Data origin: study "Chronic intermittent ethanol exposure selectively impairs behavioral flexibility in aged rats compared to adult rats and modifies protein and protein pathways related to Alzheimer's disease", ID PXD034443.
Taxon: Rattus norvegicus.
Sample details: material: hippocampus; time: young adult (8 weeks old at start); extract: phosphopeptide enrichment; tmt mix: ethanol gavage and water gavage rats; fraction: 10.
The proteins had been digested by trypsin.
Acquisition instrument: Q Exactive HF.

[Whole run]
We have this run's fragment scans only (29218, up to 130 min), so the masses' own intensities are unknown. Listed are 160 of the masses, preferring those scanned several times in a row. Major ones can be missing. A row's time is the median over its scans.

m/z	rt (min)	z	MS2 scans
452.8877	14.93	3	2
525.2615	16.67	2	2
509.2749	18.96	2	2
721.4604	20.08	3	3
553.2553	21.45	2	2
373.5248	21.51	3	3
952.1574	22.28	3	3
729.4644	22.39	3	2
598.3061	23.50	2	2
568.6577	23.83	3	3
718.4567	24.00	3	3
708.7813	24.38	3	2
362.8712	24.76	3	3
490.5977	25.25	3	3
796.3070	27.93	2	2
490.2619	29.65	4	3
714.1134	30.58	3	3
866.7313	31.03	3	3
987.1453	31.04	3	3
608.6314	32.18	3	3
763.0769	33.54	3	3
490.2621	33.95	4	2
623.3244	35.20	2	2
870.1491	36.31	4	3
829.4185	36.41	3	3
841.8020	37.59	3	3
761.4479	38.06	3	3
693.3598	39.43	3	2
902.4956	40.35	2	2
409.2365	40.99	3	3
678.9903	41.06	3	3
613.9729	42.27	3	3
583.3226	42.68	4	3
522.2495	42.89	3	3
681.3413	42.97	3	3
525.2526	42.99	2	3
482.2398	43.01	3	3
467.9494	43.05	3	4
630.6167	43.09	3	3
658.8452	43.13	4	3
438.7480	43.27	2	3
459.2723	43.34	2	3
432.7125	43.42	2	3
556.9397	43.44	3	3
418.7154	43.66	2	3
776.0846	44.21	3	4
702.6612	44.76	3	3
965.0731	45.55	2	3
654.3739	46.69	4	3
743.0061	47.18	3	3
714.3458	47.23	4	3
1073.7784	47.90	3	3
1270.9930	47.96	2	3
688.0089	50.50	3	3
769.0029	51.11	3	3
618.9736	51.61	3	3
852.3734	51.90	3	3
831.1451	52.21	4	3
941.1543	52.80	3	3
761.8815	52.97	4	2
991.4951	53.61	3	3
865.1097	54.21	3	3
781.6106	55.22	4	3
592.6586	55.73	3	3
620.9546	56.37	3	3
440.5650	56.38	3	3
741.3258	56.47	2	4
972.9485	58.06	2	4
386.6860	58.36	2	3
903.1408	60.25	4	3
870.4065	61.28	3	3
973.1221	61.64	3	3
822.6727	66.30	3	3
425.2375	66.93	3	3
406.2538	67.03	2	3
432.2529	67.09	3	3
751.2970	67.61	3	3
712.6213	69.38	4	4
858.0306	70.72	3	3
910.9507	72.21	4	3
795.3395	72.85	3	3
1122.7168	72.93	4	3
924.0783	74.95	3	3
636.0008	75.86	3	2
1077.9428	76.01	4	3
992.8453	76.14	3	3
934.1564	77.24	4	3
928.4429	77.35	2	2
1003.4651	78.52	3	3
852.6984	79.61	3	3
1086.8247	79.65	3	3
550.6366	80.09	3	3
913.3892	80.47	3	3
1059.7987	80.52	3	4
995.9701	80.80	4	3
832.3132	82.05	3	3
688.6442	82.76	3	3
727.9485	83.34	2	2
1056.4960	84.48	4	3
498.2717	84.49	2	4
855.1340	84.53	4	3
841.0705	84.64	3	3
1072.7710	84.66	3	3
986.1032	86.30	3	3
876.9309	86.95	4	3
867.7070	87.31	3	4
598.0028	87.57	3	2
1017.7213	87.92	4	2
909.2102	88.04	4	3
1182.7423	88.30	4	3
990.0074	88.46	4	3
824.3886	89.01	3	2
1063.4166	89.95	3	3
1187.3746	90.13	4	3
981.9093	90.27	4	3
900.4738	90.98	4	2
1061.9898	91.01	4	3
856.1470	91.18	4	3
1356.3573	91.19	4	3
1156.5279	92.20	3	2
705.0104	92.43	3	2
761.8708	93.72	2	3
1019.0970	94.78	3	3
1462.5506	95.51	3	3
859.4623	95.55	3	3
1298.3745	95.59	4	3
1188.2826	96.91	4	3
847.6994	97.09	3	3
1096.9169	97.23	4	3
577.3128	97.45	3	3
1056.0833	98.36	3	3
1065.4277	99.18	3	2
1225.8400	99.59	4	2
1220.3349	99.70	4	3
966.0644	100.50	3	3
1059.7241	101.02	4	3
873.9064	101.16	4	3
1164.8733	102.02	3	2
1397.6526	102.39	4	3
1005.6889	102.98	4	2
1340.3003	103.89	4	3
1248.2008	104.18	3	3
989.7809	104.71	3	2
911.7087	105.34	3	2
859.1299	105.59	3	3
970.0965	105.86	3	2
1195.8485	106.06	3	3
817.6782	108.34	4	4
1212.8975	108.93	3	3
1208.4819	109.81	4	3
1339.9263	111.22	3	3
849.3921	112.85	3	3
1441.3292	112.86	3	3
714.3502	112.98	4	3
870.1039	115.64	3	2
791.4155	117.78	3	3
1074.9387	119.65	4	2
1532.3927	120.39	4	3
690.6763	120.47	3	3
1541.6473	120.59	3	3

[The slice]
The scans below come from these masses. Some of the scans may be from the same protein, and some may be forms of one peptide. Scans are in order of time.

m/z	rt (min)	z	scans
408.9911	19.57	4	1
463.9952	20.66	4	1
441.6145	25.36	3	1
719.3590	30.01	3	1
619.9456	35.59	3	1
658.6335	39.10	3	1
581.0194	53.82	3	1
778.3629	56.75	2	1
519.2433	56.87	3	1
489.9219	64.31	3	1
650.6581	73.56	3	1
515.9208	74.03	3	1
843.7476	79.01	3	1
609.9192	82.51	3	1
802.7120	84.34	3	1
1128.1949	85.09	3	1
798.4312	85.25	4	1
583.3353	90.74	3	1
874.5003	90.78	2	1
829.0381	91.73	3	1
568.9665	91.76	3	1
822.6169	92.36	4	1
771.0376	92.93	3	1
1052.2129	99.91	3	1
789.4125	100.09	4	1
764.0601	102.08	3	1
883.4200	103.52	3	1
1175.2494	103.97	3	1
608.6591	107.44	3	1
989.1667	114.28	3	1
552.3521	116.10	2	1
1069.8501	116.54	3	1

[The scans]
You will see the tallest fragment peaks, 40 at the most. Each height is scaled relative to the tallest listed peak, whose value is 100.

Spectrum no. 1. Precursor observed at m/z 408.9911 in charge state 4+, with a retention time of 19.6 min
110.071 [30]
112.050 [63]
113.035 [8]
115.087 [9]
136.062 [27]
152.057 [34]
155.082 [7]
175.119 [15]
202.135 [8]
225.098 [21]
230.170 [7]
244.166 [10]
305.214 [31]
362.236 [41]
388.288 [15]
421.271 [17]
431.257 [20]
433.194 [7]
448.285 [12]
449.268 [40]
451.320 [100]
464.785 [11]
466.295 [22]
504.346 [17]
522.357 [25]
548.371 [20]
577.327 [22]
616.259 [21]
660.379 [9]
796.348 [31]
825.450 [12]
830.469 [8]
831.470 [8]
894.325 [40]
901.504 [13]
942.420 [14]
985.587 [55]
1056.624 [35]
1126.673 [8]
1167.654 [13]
Assigned peaks:
mz,ion
451.320,y1 +K[+304.2071]
548.371,y2 +P
421.271,y4²⁺ +HR
464.785,y5²⁺ +S
985.587,y6 +G
1056.624,y7 +A
362.236,b1 +[+304.2071]-G
449.268,b2 +S
577.327,b3 +Q
1167.654,y8-NH3
431.257,b2-H2O
225.098,SH internal
110.071,immonium H
305.214,whole tag
Match: [+304.2071]-GSQAGSHRPK[+304.2071] [99%]

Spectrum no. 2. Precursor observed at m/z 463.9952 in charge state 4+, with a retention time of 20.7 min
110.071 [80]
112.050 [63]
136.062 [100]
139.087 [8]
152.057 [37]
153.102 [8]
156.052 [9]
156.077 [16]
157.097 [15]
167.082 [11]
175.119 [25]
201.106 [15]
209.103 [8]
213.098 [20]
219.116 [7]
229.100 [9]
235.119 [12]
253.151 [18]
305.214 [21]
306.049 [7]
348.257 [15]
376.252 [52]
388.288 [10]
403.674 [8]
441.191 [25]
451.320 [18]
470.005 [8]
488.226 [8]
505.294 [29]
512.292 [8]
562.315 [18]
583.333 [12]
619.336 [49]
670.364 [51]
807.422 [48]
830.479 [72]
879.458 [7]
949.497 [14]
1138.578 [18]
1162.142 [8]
Assigned peaks:
mz,ion
175.119,y1 +R
512.292,y4 +HTV
583.333,y5 +A
670.364,y6 +S
807.422,y7 +H
949.497,y9 +AA
376.252,b1 +[+304.2071]-A
505.294,b2 +E
562.315,b3 +G
619.336,b4 +G
348.257,a1
209.103,AH internal
110.071,immonium H
305.214,whole tag
Match: [+304.2071]-AEGGPSTAAHSAHTVR [99%]

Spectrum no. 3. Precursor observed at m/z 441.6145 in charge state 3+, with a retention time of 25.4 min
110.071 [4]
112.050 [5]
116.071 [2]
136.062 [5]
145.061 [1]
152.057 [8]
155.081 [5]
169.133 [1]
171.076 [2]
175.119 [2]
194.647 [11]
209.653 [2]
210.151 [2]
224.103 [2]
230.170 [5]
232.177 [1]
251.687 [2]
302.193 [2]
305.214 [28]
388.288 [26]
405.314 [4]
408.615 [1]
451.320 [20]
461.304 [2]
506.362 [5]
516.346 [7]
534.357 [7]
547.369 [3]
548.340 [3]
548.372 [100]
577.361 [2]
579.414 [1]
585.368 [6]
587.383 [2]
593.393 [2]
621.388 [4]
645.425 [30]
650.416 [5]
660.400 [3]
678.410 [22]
Assigned peaks:
mz,ion
451.320,y1 +K[+304.2071]
548.372,y2 +P
645.425,y3 +P
534.357,b2 +K[+304.2071]T
621.388,b3 +S
678.410,b4 +G
516.346,b2-H2O
302.193,b3-H2O²⁺
660.400,b4-H2O
405.314,a1
506.362,a2
593.393,a3
650.416,a4
145.061,SG internal
155.081,GP internal
305.214,whole tag
Match: K[+304.2071]TSGPPK[+304.2071] [45%]; alternatively [+304.2071]-KTSGPPK[+304.2071] [35%]
Same sequence; the site is what is uncertain.

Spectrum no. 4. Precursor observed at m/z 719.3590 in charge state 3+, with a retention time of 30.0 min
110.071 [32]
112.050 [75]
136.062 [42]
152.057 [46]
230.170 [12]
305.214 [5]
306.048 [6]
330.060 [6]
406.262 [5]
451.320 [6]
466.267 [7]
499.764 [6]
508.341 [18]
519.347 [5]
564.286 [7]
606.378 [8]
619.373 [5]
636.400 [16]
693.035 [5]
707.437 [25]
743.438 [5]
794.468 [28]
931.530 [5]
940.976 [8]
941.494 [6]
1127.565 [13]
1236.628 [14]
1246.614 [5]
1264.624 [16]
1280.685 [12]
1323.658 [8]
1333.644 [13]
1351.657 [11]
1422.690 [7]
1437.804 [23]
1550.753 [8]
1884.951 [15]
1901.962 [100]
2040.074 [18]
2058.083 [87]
Assigned peaks:
mz,ion
451.320,y1 +K[+304.2071]
508.341,y2 +G
636.400,y3 +Q
707.437,y4 +A
794.468,y5 +S
931.530,y6 +H
466.267,y6²⁺
406.262,b1 +[+304.2071]-T
519.347,b2 +I
606.378,b3 +S
743.438,b4 +H
619.373,y3-NH3
941.494,b6-H3PO4
499.764,b7-H3PO4²⁺
1127.565,b8-H3PO4
564.286,b8-H3PO4²⁺
1264.624,b9-H3PO4
1351.657,b10-H3PO4
1422.690,b11-H3PO4
1550.753,b12-H3PO4
110.071,immonium H
305.214,whole tag
Match: [+304.2071]-TISHES[+79.9663]GEHSAQGK[+304.2071] [99%]

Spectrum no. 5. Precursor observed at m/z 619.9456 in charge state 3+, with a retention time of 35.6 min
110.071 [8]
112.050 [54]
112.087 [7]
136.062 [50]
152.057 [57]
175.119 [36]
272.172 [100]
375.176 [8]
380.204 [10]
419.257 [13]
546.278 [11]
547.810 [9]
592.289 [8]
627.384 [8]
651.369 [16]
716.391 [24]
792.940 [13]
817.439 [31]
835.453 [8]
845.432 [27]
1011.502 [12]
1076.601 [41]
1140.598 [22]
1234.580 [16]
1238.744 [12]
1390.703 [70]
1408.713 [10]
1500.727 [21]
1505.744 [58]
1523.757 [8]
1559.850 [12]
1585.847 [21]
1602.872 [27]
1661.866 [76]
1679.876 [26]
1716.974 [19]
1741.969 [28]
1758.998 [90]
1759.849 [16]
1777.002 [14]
Assigned peaks:
mz,ion
175.119,y1 +R
272.172,y2 +P
375.176,y6²⁺
419.257,b2 +[+304.2071]-GG
716.391,b5 +PAE
845.432,b6 +E
651.369,y6-H3PO4
1011.502,b8-H3PO4
817.439,a6
112.087,immonium R-NH3
Match: [+304.2071]-GGPAEEPS[+79.9663]PRGS[+79.9663]PR [90%]

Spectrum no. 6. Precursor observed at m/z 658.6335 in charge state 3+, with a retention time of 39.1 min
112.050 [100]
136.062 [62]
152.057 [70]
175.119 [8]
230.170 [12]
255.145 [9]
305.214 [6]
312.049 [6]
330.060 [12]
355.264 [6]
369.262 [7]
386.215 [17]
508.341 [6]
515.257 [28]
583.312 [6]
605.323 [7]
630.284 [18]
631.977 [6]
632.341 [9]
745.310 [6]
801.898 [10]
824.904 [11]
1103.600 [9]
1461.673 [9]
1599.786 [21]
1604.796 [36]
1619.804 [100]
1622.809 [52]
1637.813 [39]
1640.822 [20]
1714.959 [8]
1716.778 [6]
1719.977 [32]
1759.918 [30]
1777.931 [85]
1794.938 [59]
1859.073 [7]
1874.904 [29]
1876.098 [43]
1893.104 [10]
Assigned peaks:
mz,ion
175.119,y1 +R
386.215,y4 +GGP
515.257,y5 +E
630.284,y6 +D
745.310,y7 +D
369.262,b1²⁺ +[+304.2071]-K[+304.2071]
255.145,y2-NH3
305.214,whole tag
Match: [+304.2071]-K[+304.2071]AS[+79.9663]SS[+79.9663]DDEGGPR [35%]; alternatively [+304.2071]-K[+304.2071]ASS[+79.9663]S[+79.9663]DDEGGPR [35%]; alternatively [+304.2071]-K[+304.2071]AS[+79.9663]S[+79.9663]SDDEGGPR [20%]
Same sequence; the site is what is uncertain.

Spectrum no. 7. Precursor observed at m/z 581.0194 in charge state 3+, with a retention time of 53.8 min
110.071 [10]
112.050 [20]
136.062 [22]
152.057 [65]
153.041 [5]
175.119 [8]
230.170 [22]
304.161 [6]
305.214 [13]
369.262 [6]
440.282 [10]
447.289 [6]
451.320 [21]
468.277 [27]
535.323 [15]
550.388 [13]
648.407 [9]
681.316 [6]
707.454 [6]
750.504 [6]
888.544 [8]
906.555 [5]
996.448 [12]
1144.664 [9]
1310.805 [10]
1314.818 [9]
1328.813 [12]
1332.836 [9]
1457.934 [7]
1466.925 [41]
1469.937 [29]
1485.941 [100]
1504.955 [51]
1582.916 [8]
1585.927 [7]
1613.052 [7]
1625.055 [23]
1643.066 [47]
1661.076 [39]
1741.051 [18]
Assigned peaks:
mz,ion
451.320,y1 +K[+304.2071]
550.388,y2 +V
750.504,y4 +TV
369.262,b1²⁺ +[+304.2071]-K[+304.2071]
906.555,y6-H3PO4
447.289,b3-H3PO4²⁺
1741.051,precursor
305.214,whole tag
Match: [+304.2071]-K[+304.2071]SS[+79.9663]TVVK[+304.2071] [70%]; alternatively [+304.2071]-K[+304.2071]S[+79.9663]STVVK[+304.2071] [20%]
Same sequence; the site is what is uncertain.

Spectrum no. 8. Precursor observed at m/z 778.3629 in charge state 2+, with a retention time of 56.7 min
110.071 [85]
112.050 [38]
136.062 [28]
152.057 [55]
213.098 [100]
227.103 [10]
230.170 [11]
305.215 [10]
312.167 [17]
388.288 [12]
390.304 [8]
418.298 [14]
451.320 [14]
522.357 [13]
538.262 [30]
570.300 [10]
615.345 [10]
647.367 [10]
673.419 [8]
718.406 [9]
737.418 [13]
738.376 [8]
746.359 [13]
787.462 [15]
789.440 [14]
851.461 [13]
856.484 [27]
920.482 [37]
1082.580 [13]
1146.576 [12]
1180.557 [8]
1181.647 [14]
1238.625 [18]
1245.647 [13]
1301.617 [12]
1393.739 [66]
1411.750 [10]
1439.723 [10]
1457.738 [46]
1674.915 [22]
Assigned peaks:
mz,ion
213.098,y2 +HG
312.167,y3 +V
538.262,y5 +PE
418.298,b1 +[+304.2071]-L
737.418,b4 +M[+15.9949]TA
851.461,b5 +N
673.419,b4-CH4SO
787.462,b5-CH4SO
920.482,b6-H3PO4
1146.576,b8-H3PO4
1180.557,b8-CH4SO
1245.647,b9-H3PO4
390.304,a1
746.359,precursor-CH4SO²⁺
110.071,immonium H
305.215,whole tag
Match: [+304.2071]-LM[+15.9949]TANS[+79.9663]PEVHG [99%]

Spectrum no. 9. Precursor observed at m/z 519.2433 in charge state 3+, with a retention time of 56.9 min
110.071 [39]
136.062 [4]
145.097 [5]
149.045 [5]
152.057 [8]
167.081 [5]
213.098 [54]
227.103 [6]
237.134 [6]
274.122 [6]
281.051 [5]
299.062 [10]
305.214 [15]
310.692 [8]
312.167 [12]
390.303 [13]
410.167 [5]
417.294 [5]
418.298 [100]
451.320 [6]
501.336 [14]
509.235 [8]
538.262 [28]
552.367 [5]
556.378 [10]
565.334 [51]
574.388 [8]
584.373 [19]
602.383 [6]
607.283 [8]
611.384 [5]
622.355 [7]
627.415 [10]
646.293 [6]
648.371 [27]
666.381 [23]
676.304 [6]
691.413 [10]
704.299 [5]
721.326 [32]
Same neutral mass as scan 8, at another charge and at about the same time. Recurring here: that scan's b1, y2, y3 and y5.
Assigned peaks:
mz,ion
213.098,y2 +HG
312.167,y3 +V
538.262,y5 +PE
418.298,b1 +[+304.2071]-L
565.334,b2 +M[+15.9949]
666.381,b3 +T
607.283,y6-H3PO4
721.326,y7-H3PO4
501.336,b2-CH4SO
602.383,b3-CH4SO
648.371,b3-H2O
390.303,a1
227.103,PE internal
237.134,VH internal
110.071,immonium H
305.214,whole tag
Match: [+304.2071]-LM[+15.9949]TANS[+79.9663]PEVHG [99%]

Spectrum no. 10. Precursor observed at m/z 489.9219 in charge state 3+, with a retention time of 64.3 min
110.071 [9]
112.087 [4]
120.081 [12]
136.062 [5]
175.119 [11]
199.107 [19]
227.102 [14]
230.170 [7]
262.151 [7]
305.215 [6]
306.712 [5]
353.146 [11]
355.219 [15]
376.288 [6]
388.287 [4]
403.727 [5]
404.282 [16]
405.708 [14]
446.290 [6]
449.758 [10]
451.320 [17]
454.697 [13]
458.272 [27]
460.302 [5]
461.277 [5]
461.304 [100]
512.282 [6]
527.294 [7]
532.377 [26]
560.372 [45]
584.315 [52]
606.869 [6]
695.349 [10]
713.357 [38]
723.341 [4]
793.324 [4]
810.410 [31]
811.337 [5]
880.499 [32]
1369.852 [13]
Assigned peaks:
mz,ion
175.119,y1 +R
262.151,y2 +S
458.272,y4 +PV
811.337,y7 +EGS[+79.9663]
454.697,y8²⁺ +P
404.282,b1 +[+304.2071]-V
461.304,b2 +G
560.372,b3 +V
527.294,y5-H3PO4
584.315,y6-H3PO4
713.357,y7-H3PO4
793.324,y7-H2O
810.410,y8-H3PO4
405.708,y8-H3PO4²⁺
376.288,a1
532.377,a3
199.107,PE-CO internal
227.102,PE internal
112.087,immonium R-NH3
305.215,whole tag
Match: [+304.2071]-VGVPEGS[+79.9663]PVSR [99%]

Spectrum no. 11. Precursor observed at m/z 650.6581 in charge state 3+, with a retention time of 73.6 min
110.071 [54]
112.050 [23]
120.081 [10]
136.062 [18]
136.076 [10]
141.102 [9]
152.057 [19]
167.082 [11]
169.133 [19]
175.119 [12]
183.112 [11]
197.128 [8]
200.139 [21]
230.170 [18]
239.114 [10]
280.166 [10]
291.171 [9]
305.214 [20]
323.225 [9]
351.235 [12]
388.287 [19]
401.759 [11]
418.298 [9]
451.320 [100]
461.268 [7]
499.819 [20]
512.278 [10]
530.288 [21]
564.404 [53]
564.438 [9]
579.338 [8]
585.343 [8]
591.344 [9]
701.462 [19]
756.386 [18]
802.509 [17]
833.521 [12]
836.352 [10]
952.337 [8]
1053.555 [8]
Assigned peaks:
mz,ion
451.320,y1 +K[+304.2071]
564.404,y2 +L
701.462,y3 +H
351.235,y3²⁺
802.509,y4 +T
401.759,y4²⁺
499.819,y6²⁺ +PV
952.337,b5
461.268,b2-H3PO4
169.133,PV-CO internal
197.128,PV internal
239.114,TH internal
110.071,immonium H
305.214,whole tag
Match: [+304.2071]-SS[+79.9663]S[+79.9663]PEPVTHLK[+304.2071] [60%]; alternatively [+304.2071]-S[+79.9663]SS[+79.9663]PEPVTHLK[+304.2071] [35%]
Same sequence; the site is what is uncertain.

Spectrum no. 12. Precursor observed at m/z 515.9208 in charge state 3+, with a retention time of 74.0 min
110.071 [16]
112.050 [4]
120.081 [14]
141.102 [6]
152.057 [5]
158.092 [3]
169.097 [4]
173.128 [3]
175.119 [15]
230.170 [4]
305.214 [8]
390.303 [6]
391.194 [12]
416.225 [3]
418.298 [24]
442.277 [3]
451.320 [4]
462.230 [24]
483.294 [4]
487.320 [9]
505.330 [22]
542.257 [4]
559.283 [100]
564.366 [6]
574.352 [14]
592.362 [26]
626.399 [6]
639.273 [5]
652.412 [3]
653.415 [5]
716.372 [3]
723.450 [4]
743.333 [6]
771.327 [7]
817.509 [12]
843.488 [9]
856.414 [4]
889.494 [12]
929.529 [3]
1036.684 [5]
Assigned peaks:
mz,ion
175.119,y1 +R
391.194,y3 +SE
462.230,y4 +A
559.283,y5 +P
418.298,b1 +[+304.2071]-L
505.330,b2 +S
592.362,b3 +S
158.092,y1-NH3
542.257,y5-NH3
743.333,y7-H3PO4
856.414,y8-H3PO4
487.320,b2-H2O
574.352,b3-H2O
889.494,b6-H3PO4
390.303,a1
564.366,a3
141.102,PA-CO internal
169.097,PA internal
305.214,whole tag
Match: [+304.2071]-LSSLS[+79.9663]DPASER [99%]

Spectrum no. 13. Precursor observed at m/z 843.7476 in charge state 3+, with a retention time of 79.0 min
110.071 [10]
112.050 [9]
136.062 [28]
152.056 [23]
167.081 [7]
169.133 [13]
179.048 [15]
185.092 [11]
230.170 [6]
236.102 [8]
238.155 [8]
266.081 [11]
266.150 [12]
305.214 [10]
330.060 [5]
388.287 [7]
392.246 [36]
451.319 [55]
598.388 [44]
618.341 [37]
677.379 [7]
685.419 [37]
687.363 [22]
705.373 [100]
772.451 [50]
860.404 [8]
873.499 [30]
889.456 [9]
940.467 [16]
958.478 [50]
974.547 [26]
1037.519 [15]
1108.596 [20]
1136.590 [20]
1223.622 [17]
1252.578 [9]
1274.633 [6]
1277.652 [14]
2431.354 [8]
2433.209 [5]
Assigned peaks:
mz,ion
451.319,y1 +K[+304.2071]
598.388,y2 +F
685.419,y3 +S
772.451,y4 +S
873.499,y5 +T
974.547,y6 +T
1277.652,y9 +SSE
392.246,b1 +[+304.2071]-S
618.341,b3 +PE
705.373,b4 +S
889.456,b6 +PS
1252.578,b9 +S[+79.9663]PV
687.363,b4-H2O
958.478,b7-H3PO4
677.379,a4
167.081,SP-H2O internal
185.092,SP internal
305.214,whole tag
Match: [+304.2071]-SPESPSS[+79.9663]PVSSETTSSFK[+304.2071] [98%]

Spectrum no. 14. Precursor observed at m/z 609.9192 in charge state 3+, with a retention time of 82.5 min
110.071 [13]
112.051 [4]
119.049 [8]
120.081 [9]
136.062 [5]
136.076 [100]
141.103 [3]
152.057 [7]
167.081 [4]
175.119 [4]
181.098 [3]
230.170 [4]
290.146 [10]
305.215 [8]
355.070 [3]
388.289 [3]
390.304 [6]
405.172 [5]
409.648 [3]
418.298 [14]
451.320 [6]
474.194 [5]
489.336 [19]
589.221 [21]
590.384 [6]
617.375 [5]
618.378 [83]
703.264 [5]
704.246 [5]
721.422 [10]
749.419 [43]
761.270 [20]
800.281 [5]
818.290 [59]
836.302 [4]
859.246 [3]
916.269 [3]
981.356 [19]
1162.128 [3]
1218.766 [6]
Assigned peaks:
mz,ion
290.146,y2 +RD
405.172,y3 +D
859.246,y7
916.269,y8 +G
418.298,b1 +[+304.2071]-L
489.336,b2 +A
618.378,b3 +E
749.419,b4 +M
474.194,y4-H3PO4
589.221,y5-H3PO4
704.246,y6-H3PO4
761.270,y7-H3PO4
818.290,y8-H3PO4
409.648,y8-H3PO4²⁺
981.356,y9-H3PO4
390.304,a1
590.384,a3
721.422,a4
136.076,immonium Y
305.215,whole tag
Match: [+304.2071]-LAEMYGGDDS[+79.9663]DRD [99%]

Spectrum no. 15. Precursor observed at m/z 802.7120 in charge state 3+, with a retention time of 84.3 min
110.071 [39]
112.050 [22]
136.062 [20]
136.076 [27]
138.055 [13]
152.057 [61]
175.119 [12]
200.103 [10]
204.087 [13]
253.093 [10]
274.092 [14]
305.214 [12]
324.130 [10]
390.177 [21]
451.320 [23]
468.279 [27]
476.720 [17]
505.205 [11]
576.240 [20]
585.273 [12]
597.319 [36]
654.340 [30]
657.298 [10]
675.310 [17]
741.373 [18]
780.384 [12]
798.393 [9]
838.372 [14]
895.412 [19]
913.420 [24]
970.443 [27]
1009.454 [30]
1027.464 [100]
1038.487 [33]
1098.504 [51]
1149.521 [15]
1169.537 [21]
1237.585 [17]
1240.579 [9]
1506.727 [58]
Assigned peaks:
mz,ion
390.177,y3 +HAY
505.205,y4 +N[+0.9840]
576.240,y5 +A
675.310,y6 +V
838.372,y7 +Y
1038.487,y9 +SL
1237.585,y11 +AQ
468.279,b1 +[+304.2071]-Y
597.319,b2 +E
654.340,b3 +G
741.373,b4 +S
798.393,b5 +G
913.420,b6 +D
970.443,b7 +G
1027.464,b8 +G
1098.504,b9 +A
1169.537,b10 +A
1240.579,b11 +A
1149.521,y10-NH3
780.384,b5-H2O
895.412,b6-H2O
1009.454,b8-H2O
200.103,AQ internal
253.093,N[+0.9840]H internal
324.130,AN[+0.9840]H internal
110.071,immonium H
136.076,immonium Y
305.214,whole tag
Match: [+304.2071]-YEGSGDGGAAAQSLYVAN[+0.9840]HAY [99%]

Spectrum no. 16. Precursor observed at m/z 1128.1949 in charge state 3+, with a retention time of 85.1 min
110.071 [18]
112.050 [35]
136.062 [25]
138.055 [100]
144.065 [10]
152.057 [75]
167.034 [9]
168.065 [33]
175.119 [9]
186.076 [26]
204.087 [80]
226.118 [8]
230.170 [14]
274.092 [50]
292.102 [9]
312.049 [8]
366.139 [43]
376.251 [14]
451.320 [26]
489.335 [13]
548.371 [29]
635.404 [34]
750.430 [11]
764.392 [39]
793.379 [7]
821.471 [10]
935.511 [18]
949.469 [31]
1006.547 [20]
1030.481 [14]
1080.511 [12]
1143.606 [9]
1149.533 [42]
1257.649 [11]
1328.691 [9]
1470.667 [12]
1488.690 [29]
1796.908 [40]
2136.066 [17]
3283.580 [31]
Assigned peaks:
mz,ion
451.320,y1 +K[+304.2071]
548.371,y2 +P
635.404,y3 +S
750.430,y4 +D
821.471,y5 +A
935.511,y6 +N
1006.547,y7 +A
1143.606,y8 +H
1257.649,y10 +GG
1328.691,y11 +A
1796.908,y15
2136.066,y18 +PQN
376.251,b1 +[+304.2071]-A
489.335,b2 +L
764.392,b4 +C[+57.0215]D
949.469,b6 +GQ
1080.511,b7 +M
1149.533,b8-H3PO4
1488.690,b11-H3PO4
226.118,PQ internal
110.071,immonium H
Match: [+304.2071]-ALC[+57.0215]DGQMS[+79.9663]PQNPLEEAGGHANADSPK[+304.2071] [99%]

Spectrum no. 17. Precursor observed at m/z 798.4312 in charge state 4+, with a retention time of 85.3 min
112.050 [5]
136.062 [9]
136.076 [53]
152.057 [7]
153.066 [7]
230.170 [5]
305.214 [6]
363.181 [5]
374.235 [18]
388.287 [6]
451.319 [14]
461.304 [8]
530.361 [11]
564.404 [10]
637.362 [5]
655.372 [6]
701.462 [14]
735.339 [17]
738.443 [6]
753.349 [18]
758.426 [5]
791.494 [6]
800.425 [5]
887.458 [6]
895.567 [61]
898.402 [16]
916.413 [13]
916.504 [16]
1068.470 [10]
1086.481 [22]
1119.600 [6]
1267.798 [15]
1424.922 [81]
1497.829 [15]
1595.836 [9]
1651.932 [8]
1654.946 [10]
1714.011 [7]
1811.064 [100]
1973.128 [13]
Assigned peaks:
mz,ion
451.319,y1 +K[+304.2071]
564.404,y2 +L
701.462,y3 +H
895.567,y5 +PP
1424.922,y7 +PK[+304.2071]
1714.011,y10 +SSD
1811.064,y11 +P
753.349,b4
916.413,b5 +Y
655.372,b4-H3PO4
735.339,b4-H2O
898.402,b5-H2O
1086.481,b7-H2O
1119.600,b8-H3PO4
530.361,PK[+304.2071] internal
916.504,PSSDPK[+304.2071] internal
136.076,immonium Y
305.214,whole tag
Match: [+304.2071]-S[+79.9663]PPSYSTLYPSSDPK[+304.2071]PPHLK[+304.2071] [99%]

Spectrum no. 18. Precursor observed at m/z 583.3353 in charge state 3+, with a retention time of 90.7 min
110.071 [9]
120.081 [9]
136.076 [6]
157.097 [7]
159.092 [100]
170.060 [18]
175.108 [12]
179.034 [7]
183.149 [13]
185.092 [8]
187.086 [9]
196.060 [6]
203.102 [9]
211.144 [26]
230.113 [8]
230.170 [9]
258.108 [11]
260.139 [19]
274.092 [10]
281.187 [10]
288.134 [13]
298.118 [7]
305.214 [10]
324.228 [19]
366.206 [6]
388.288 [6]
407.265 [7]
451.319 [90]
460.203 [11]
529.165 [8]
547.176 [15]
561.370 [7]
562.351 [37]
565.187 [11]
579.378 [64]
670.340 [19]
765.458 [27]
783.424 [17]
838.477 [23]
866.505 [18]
Assigned peaks:
mz,ion
451.319,y1 +K[+304.2071]
579.378,y2 +Q
765.458,y3 +W
866.505,y4 +T
203.102,b2 +TT
460.203,b4 +QE
670.340,b6 +PL
783.424,b7 +I
561.370,y2-H2O
562.351,y2-NH3
185.092,b2-H2O
175.108,a2
183.149,PL-CO internal
211.144,PL internal
230.113,TQ internal
258.108,QE internal
260.139,TW-CO internal
288.134,TW internal
324.228,PLI internal
159.092,immonium W
305.214,whole tag
Match: TTQEPLIVTWQK[+304.2071] [99%]

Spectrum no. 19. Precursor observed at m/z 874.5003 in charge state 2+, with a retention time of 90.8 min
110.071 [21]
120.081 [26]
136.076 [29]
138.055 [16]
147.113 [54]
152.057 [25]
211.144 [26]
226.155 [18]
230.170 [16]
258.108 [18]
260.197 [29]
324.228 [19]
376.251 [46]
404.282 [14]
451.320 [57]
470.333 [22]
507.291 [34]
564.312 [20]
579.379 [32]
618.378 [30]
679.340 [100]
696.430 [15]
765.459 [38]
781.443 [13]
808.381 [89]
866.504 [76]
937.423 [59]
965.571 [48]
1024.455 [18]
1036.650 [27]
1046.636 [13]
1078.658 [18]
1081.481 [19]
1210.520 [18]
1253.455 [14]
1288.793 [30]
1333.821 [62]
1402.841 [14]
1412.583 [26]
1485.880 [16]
Same neutral mass as scan 18, at another charge and at about the same time. Shared peaks include that scan's y1, y2, y3 and y4.
Assigned peaks:
mz,ion
451.320,y1 +K[+304.2071]
579.379,y2 +Q
765.459,y3 +W
866.504,y4 +T
965.571,y5 +V
1078.658,y6 +I
1288.793,y8 +PL
324.228,PLI internal
Match: TTQEPLIVTWQK[+304.2071] [99%]

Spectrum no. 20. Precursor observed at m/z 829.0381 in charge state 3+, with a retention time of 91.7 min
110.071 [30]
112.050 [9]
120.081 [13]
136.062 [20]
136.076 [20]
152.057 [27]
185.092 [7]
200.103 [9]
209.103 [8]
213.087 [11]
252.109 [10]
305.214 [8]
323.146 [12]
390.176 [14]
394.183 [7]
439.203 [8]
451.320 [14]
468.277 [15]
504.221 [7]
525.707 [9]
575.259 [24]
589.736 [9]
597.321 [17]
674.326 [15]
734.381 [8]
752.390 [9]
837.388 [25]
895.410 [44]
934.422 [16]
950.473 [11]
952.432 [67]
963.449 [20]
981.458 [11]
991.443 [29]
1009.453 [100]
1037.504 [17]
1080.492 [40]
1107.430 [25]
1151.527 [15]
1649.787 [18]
Relative to scan 15, this peptide measures about 78.98 Da heavier. The peaks in common include scan 15's b1, b2 and y3.
Assigned peaks:
mz,ion
390.176,y3 +HAY
504.221,y4 +N
575.259,y5 +A
674.326,y6 +V
837.388,y7 +Y
950.473,y8 +L
1037.504,y9 +S
468.277,b1 +[+304.2071]-Y
597.321,b2 +E
1107.430,b8
895.410,b6-H3PO4
952.432,b7-H3PO4
1009.453,b8-H3PO4
1080.492,b9-H3PO4
1151.527,b10-H3PO4
200.103,AQ internal
209.103,HA internal
252.109,NH internal
323.146,ANH internal
394.183,ANHA internal
110.071,immonium H
136.076,immonium Y
305.214,whole tag
Match: [+304.2071]-YEGS[+79.9663]GDGGAAAQSLYVANHAY [99%]

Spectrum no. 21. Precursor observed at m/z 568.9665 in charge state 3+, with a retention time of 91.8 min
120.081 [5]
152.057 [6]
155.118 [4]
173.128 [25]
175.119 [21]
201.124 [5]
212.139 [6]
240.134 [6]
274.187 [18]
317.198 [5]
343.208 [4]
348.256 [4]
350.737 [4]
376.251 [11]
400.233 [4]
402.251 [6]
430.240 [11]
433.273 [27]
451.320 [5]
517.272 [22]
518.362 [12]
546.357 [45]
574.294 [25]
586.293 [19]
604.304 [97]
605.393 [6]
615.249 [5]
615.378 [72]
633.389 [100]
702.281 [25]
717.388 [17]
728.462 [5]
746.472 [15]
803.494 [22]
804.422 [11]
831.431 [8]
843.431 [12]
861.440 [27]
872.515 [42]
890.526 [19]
Assigned peaks:
mz,ion
175.119,y1 +R
274.187,y2 +V
615.249,y5 +SSS[+79.9663]
702.281,y6 +S
376.251,b1 +[+304.2071]-A
433.273,b2 +G
546.357,b3 +L
633.389,b4 +S
746.472,b5 +L
803.494,b6 +G
890.526,b7 +S
343.208,y3-H3PO4
430.240,y4-H3PO4
517.272,y5-H3PO4
604.304,y6-H3PO4
717.388,y7-H3PO4
804.422,y8-H3PO4
861.440,y9-H3PO4
615.378,b4-H2O
728.462,b5-H2O
872.515,b7-H2O
348.256,a1
518.362,a3
605.393,a4
173.128,LS-CO internal
201.124,LS internal
Match: [+304.2071]-AGLSLGSISSSS[+79.9663]VR [95%]

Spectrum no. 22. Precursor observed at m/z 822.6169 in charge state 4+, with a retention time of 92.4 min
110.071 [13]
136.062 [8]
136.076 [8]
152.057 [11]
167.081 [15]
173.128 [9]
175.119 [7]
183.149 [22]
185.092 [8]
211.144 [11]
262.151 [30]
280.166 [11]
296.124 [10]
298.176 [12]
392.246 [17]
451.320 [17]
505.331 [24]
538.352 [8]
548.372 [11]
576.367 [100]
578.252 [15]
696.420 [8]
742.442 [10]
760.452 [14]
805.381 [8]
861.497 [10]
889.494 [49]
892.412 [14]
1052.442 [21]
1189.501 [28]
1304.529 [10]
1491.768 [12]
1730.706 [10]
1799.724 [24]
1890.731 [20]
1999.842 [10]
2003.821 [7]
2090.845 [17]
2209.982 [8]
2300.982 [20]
Assigned peaks:
mz,ion
175.119,y1 +R
262.151,y2 +S
578.252,y5 +SND
805.381,y7 +NI
892.412,y8 +S
1052.442,y9 +C[+57.0215]
1189.501,y10 +H
1304.529,y11 +D
392.246,b1 +[+304.2071]-S
505.331,b2 +L
576.367,b3 +A
760.452,b5 +PS
889.494,b6 +E
1730.706,y15-H3PO4
1890.731,y16-H3PO4
2003.821,y17-H3PO4
2090.845,y18-H3PO4
2300.982,y20-H3PO4
742.442,b5-H2O
548.372,a3
861.497,a6
167.081,PS-H2O internal
183.149,PL-CO internal
185.092,PS internal
211.144,PL internal
280.166,PLS-H2O internal
298.176,PLS internal
110.071,immonium H
Match: [+304.2071]-SLAPSEPLSIC[+57.0215]S[+79.9663]DELDHC[+57.0215]SNISNDSR [95%]

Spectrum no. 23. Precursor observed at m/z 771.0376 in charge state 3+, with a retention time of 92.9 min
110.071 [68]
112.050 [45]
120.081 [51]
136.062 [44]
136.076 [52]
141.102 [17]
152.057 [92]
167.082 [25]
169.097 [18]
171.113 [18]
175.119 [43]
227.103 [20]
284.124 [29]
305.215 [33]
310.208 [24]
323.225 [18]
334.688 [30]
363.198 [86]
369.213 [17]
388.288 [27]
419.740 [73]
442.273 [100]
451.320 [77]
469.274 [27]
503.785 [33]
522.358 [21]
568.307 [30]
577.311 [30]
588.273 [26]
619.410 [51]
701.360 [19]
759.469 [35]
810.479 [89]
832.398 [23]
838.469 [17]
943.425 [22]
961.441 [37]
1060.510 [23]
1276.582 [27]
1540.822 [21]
Assigned peaks:
mz,ion
175.119,y1 +R
442.273,b1 +[+304.2071]-H
334.688,b3²⁺ +PE
363.198,b4²⁺ +G
838.469,b5 +I
419.740,b5²⁺
469.274,b6²⁺ +V
577.311,b8²⁺ +SE
588.273,y5-H3PO4
701.360,y6-H3PO4
832.398,y7-H3PO4
961.441,y8-H3PO4
1060.510,y9-H3PO4
1276.582,y11-H3PO4
503.785,b7-H2O²⁺
568.307,b8-H2O²⁺
810.479,a5
171.113,GI internal
227.103,PE internal
284.124,PEG internal
110.071,immonium H
305.215,whole tag
Match: [+304.2071]-HPEGIVSEVEMLS[+79.9663]SQER [50%]; alternatively [+304.2071]-HPEGIVSEVEMLSS[+79.9663]QER [50%]
Same sequence; the site is what is uncertain.

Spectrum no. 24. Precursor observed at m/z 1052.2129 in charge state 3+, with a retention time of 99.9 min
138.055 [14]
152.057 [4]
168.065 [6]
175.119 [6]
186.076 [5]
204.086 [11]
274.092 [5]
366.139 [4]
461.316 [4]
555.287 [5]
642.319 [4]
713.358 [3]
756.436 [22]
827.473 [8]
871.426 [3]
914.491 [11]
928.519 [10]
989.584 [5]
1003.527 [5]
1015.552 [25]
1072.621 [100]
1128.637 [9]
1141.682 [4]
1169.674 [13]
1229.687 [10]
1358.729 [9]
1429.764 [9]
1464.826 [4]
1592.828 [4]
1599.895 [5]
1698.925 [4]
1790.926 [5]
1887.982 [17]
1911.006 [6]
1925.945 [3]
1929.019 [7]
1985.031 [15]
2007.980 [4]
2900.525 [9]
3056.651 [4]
Assigned peaks:
mz,ion
175.119,y1 +R
756.436,y7
827.473,y8 +A
928.519,y9 +T
1015.552,y10 +S
1128.637,y11 +L
1229.687,y12 +T
1358.729,y13 +E
1429.764,y14 +A
1592.828,y15 +Y
1790.926,y17 +PT
1887.982,y18 +P
1985.031,y19 +P
461.316,b1 +[+304.2071]-R
989.584,b6
1925.945,b14
1072.621,b7-H3PO4
1169.674,b8-H3PO4
1464.826,b11-H3PO4
1698.925,b13-H3PO4
914.491,b14-H3PO4²⁺
1929.019,b15-H3PO4
Match: [+304.2071]-RPLGNFT[+79.9663]PPPTYAETLSTAPVASQVR [99%]

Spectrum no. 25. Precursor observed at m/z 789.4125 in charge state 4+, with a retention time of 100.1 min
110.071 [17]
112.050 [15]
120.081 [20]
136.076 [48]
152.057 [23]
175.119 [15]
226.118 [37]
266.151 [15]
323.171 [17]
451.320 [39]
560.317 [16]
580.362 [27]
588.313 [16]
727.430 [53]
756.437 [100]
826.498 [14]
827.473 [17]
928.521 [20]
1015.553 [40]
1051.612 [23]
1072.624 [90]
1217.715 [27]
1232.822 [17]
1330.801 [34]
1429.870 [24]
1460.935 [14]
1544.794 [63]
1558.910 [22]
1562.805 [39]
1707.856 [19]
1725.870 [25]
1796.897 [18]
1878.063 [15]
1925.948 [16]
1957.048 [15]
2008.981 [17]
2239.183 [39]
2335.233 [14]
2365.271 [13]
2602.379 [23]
The same neutral mass as scan 24, in a different charge state and at about the same time. Recurring here: that scan's b14, y1, y7, y8, y9 and y10.
Assigned peaks:
mz,ion
175.119,y1 +R
560.317,y5
756.437,y7 +PV
827.473,y8 +A
928.521,y9 +T
1015.553,y10 +S
1562.805,b11
1725.870,b12 +Y
1796.897,b13 +A
1925.948,b14 +E
1072.624,b7-H3PO4
1544.794,b11-H2O
1707.856,b12-H2O
2008.981,b15-H2O
120.081,immonium F
136.076,immonium Y
Match: [+304.2071]-RPLGNFT[+79.9663]PPPTYAETLSTAPVASQVR [85%]

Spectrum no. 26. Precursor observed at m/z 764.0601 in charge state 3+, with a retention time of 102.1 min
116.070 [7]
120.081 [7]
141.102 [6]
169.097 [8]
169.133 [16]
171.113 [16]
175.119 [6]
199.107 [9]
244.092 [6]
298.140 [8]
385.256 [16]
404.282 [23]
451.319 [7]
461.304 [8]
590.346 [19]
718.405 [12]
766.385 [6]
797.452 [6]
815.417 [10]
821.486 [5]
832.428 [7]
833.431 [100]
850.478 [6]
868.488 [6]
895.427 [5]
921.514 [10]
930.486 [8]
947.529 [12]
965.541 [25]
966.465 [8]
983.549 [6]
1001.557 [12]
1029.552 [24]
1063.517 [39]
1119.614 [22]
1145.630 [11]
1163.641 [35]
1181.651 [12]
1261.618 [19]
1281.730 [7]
Assigned peaks:
mz,ion
175.119,y1 +R
385.256,y3 +PI
766.385,y6 +LTS[+79.9663]
895.427,y7 +E
966.465,y8 +A
1063.517,y9 +P
1261.618,y11 +PT
404.282,b1 +[+304.2071]-V
461.304,b2 +G
590.346,b3 +E
718.405,b4 +Q
833.431,b5 +D
930.486,b6 +P
1029.552,b7 +V
797.452,y7-H3PO4
868.488,y8-H3PO4
965.541,y9-H3PO4
1163.641,y11-H3PO4
815.417,b5-H2O
1001.557,a7
141.102,PA-CO internal
169.097,PA internal
171.113,PT-CO internal
199.107,PT internal
244.092,QD internal
298.140,PAE internal
Match: [+304.2071]-VGEQDPVPTPAELTS[+79.9663]PIR [90%]; alternatively [+304.2071]-VGEQDPVPTPAELT[+79.9663]SPIR [5%]
Same sequence; the site is what is uncertain.

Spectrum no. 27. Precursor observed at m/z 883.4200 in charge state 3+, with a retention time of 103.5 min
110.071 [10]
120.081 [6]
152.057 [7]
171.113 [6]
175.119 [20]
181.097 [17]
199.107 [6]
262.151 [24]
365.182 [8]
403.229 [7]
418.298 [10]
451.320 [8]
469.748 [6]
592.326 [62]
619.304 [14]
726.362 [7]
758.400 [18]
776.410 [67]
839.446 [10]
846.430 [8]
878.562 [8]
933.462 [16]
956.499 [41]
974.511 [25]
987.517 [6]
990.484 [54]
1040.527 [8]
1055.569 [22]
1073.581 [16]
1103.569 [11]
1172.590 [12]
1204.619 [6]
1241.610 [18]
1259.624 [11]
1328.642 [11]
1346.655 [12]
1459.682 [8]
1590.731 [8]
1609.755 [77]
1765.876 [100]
Assigned peaks:
mz,ion
175.119,y1 +R
403.229,y3 +LD
619.304,y5 +SE
846.430,y7 +NL
933.462,y8 +S
990.484,y9 +G
1103.569,y10 +L
592.326,b3 +[+304.2071]-SAE
776.410,b5 +PS
974.511,b7 +PT
1073.581,b8 +V
1204.619,b9 +M
1172.590,y11-H3PO4
1259.624,y12-H3PO4
1346.655,y13-H3PO4
758.400,b5-H2O
956.499,b7-H2O
1055.569,b8-H2O
171.113,LG internal
181.097,PT-H2O internal
199.107,PT internal
Match: [+304.2071]-SAEPSPTVMSSS[+79.9663]LGSNLSELDR [80%]; alternatively [+304.2071]-SAEPSPTVMSS[+79.9663]SLGSNLSELDR [15%]
Same sequence; the site is what is uncertain.

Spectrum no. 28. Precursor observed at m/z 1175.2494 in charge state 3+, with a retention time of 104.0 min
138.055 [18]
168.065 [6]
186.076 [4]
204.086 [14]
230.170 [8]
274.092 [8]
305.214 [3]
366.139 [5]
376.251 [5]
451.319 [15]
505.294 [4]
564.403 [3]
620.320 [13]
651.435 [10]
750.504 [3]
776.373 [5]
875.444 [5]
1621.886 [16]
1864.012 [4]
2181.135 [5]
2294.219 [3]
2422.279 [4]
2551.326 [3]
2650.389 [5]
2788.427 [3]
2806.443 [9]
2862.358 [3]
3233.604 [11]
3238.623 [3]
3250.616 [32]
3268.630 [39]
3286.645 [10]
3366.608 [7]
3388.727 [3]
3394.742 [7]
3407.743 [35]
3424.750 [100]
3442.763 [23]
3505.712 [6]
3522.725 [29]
Assigned peaks:
mz,ion
451.319,y1 +K[+304.2071]
564.403,y2 +I
651.435,y3 +S
750.504,y4 +V
1621.886,y11
1864.012,y13 +IE
2181.135,y16 +STE
2294.219,y17 +L
2422.279,y18 +Q
2551.326,y19 +E
2650.389,y20 +V
376.251,b1 +[+304.2071]-A
505.294,b2 +E
620.320,b3 +D
2806.443,y22-H3PO4
776.373,b5-H3PO4
875.444,b6-H3PO4
2862.358,b23-H3PO4
305.214,whole tag
Match: [+304.2071]-AEDSS[+79.9663]VEQLSTEIEPSREESWVSIK[+304.2071] [60%]; alternatively [+304.2071]-AEDS[+79.9663]SVEQLSTEIEPSREESWVSIK[+304.2071] [40%]
Same sequence; the site is what is uncertain.

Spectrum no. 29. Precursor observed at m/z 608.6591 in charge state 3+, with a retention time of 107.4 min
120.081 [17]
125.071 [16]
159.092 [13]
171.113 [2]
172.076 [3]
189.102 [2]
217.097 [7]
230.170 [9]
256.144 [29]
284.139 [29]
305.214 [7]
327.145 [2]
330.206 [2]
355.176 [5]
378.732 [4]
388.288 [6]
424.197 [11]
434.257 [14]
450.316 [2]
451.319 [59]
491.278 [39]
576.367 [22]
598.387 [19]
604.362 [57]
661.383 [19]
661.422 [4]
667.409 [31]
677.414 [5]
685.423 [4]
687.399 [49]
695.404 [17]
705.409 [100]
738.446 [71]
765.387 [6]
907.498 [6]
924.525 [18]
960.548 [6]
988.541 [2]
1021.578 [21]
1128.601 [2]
Assigned peaks:
mz,ion
451.319,y1 +K[+304.2071]
598.387,y2 +F
765.387,y3 +S[+79.9663]
434.257,b1 +[+304.2071]-E
491.278,b2 +G
604.362,b3 +I
705.409,b4 +T
988.541,b6 +PW
667.409,y3-H3PO4
738.446,y4-H3PO4
924.525,y5-H3PO4
1021.578,y6-H3PO4
687.399,b4-H2O
1128.601,b8-H3PO4
576.367,a3
677.414,a4
960.548,a6
171.113,GI internal
256.144,PW-CO internal
284.139,PW internal
355.176,PWA internal
120.081,immonium F
159.092,immonium W
305.214,whole tag
Match: [+304.2071]-EGITPWAS[+79.9663]FK[+304.2071] [99%]

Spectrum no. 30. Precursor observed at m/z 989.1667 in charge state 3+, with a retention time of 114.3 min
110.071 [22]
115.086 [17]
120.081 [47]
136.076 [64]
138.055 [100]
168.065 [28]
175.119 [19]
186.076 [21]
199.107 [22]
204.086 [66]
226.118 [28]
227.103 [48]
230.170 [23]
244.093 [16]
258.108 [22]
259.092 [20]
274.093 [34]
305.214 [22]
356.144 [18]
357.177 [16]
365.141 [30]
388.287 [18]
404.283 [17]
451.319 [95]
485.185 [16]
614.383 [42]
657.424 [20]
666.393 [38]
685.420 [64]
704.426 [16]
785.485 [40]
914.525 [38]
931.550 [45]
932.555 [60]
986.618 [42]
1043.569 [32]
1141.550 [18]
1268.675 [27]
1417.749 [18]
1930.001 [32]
Assigned peaks:
mz,ion
451.319,y1 +K[+304.2071]
614.383,y2 +Y
685.420,y3 +A
1268.675,y8
404.283,b1 +[+304.2071]-V
1141.550,b7
657.424,b4-H3PO4
785.485,b5-H3PO4
914.525,b6-H3PO4
1043.569,b7-H3PO4
356.144,PEE internal
357.177,LQD internal
485.185,PEEE internal
136.076,immonium Y
305.214,whole tag
Match: [+304.2071]-VAS[+79.9663]LQEELQDISPEEEVAYK[+304.2071] [90%]

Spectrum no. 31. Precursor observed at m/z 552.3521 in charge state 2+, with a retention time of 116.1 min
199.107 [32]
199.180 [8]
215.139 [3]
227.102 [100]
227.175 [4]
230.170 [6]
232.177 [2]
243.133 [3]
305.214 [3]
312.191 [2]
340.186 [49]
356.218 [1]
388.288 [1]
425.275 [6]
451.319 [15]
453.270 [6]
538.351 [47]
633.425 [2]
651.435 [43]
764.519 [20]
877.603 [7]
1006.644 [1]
Assigned peaks:
mz,ion
451.319,y1 +K[+304.2071]
538.351,y2 +S
651.435,y3 +I
764.519,y4 +I
877.603,y5 +L
227.102,b2 +EP
340.186,b3 +L
453.270,b4 +I
633.425,y3-H2O
199.107,a2
312.191,a3
425.275,a4
199.180,LI-CO internal
227.175,LI internal
305.214,whole tag
Match: EPLIISK[+304.2071] [45%]; alternatively EPLILSK[+304.2071] [45%]; alternatively PELIISK[+304.2071] [10%]

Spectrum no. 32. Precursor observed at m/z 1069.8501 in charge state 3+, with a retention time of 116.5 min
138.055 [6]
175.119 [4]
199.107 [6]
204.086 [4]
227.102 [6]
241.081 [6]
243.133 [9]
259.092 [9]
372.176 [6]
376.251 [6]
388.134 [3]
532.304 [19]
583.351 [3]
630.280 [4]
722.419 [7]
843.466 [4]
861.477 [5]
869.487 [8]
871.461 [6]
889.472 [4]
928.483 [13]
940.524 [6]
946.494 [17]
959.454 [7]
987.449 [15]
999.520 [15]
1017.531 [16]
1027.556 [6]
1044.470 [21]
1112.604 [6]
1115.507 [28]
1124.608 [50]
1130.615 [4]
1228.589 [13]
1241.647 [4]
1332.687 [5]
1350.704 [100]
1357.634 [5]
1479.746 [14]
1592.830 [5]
Assigned peaks:
mz,ion
175.119,y1 +R
722.419,y6
869.487,y7 +F
940.524,y8 +A
1027.556,y9 +S
1124.608,y10 +P
1350.704,y12 +PE
1479.746,y13 +E
1592.830,y14 +L
376.251,b1 +[+304.2071]-A
630.280,b3 +SS[+79.9663]
987.449,b6 +PPY
1044.470,b7 +G
1115.507,b8 +A
1228.589,b9 +L
1357.634,b10 +E
1332.687,y12-H2O
532.304,b3-H3PO4
889.472,b6-H3PO4
946.494,b7-H3PO4
1017.531,b8-H3PO4
1130.615,b9-H3PO4
959.454,a6
199.107,EP-CO internal
227.102,EP internal
241.081,EE-H2O internal
243.133,LE internal
259.092,EE internal
372.176,LEE internal
388.134,EEE internal
Match: [+304.2071]-ASS[+79.9663]PPYGALEEELEPEPSAFSFLSLR [80%]; alternatively [+304.2071]-AS[+79.9663]SPPYGALEEELEPEPSAFSFLSLR [15%]
Same sequence; the site is what is uncertain.

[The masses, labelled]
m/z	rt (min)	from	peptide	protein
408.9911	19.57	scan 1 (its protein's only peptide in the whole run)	[+304.2071]-GSQAGSHRPK[+304.2071]	Sco1 (rests on one peptide)
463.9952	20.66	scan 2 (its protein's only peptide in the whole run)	[+304.2071]-AEGGPSTAAHSAHTVR	Vcpip1 (rests on one peptide)
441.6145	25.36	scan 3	K[+304.2071]TSGPPK[+304.2071] (only a guess)	Crip2, if the peptide is right
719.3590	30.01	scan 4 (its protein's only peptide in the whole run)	[+304.2071]-TISHES[+79.9663]GEHSAQGK[+304.2071]	Emcn (rests on one peptide)
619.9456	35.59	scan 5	[+304.2071]-GGPAEEPS[+79.9663]PRGS[+79.9663]PR	Tmem245
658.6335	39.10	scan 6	[+304.2071]-K[+304.2071]AS[+79.9663]SS[+79.9663]DDEGGPR (site uncertain)	Akap12
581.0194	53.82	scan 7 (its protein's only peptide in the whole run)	[+304.2071]-K[+304.2071]SS[+79.9663]TVVK[+304.2071] (site uncertain)	Prkd3 (rests on one peptide)
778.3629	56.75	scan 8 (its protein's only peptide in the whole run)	[+304.2071]-LM[+15.9949]TANS[+79.9663]PEVHG	Snn (rests on one peptide)
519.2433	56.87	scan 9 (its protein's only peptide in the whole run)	[+304.2071]-LM[+15.9949]TANS[+79.9663]PEVHG	Snn (rests on one peptide)
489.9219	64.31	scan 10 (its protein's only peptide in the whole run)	[+304.2071]-VGVPEGS[+79.9663]PVSR	Unc13d (rests on one peptide)
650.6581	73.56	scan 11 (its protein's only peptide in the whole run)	[+304.2071]-SS[+79.9663]S[+79.9663]PEPVTHLK[+304.2071] (site uncertain)	Arhgap1 (rests on one peptide)
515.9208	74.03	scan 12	[+304.2071]-LSSLS[+79.9663]DPASER	a variant or close relative of Sorbs1
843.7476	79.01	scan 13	[+304.2071]-SPESPSS[+79.9663]PVSSETTSSFK[+304.2071]	Akap12
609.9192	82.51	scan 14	[+304.2071]-LAEMYGGDDS[+79.9663]DRD	Cdh9
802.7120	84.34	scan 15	[+304.2071]-YEGSGDGGAAAQSLYVAN[+0.9840]HAY	Aldoc
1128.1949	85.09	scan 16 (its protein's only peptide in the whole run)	[+304.2071]-ALC[+57.0215]DGQMS[+79.9663]PQNPLEEAGGHANADSPK[+304.2071]	Lonrf2 (rests on one peptide)
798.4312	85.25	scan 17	[+304.2071]-S[+79.9663]PPSYSTLYPSSDPK[+304.2071]PPHLK[+304.2071]	Synpo
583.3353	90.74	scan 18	TTQEPLIVTWQK[+304.2071]	Cd200
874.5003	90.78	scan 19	TTQEPLIVTWQK[+304.2071]	Cd200
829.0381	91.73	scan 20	[+304.2071]-YEGS[+79.9663]GDGGAAAQSLYVANHAY	Aldoc
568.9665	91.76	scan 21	[+304.2071]-AGLSLGSISSSS[+79.9663]VR	Sorbs1
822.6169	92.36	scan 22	[+304.2071]-SLAPSEPLSIC[+57.0215]S[+79.9663]DELDHC[+57.0215]SNISNDSR	Sorbs1
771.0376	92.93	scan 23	[+304.2071]-HPEGIVSEVEMLS[+79.9663]SQER (site uncertain)	Akap12
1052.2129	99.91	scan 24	[+304.2071]-RPLGNFT[+79.9663]PPPTYAETLSTAPVASQVR	Synpo
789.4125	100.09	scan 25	[+304.2071]-RPLGNFT[+79.9663]PPPTYAETLSTAPVASQVR	Synpo
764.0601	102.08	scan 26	[+304.2071]-VGEQDPVPTPAELTS[+79.9663]PIR (site uncertain)	Sorbs1
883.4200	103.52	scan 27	[+304.2071]-SAEPSPTVMSSS[+79.9663]LGSNLSELDR (site uncertain)	Pxn
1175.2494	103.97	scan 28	[+304.2071]-AEDSS[+79.9663]VEQLSTEIEPSREESWVSIK[+304.2071] (site uncertain)	Akap12
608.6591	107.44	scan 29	[+304.2071]-EGITPWAS[+79.9663]FK[+304.2071]	Akap12
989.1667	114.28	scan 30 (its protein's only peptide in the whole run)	[+304.2071]-VAS[+79.9663]LQEELQDISPEEEVAYK[+304.2071]	Ankrd34b (rests on one peptide)
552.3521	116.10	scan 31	EPLIISK[+304.2071] (I or L uncertain)	Cdh9
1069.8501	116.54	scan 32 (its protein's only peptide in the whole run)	[+304.2071]-ASS[+79.9663]PPYGALEEELEPEPSAFSFLSLR (site uncertain)	Spata2L (rests on one peptide)

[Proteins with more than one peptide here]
- Scans 6, 13, 23, 28 and 29: 5 peptides of A-kinase anchor protein 12 (Akap12, Q5QD51). These scans cover residues 268-285, 478-494, 592-601, 681-692 and 767-791 of its 1687 residues.
- Scans 12, 21, 22 and 26: 4 peptides of Sorbin and SH3 domain containing 1 (Sorbs1, A0ABK0LDC1) or of its close relatives.
- Scans 14 and 31: 2 peptides of Cadherin 9 (Cdh9, A0ABK0LDS0). These scans cover residues 661-667 and 795-807 of its 807 residues.
- Scans 17, 24 and 25: 2 peptides of Synaptopodin (Synpo, Q9Z327). These scans cover residues 543-588 of its 931 residues.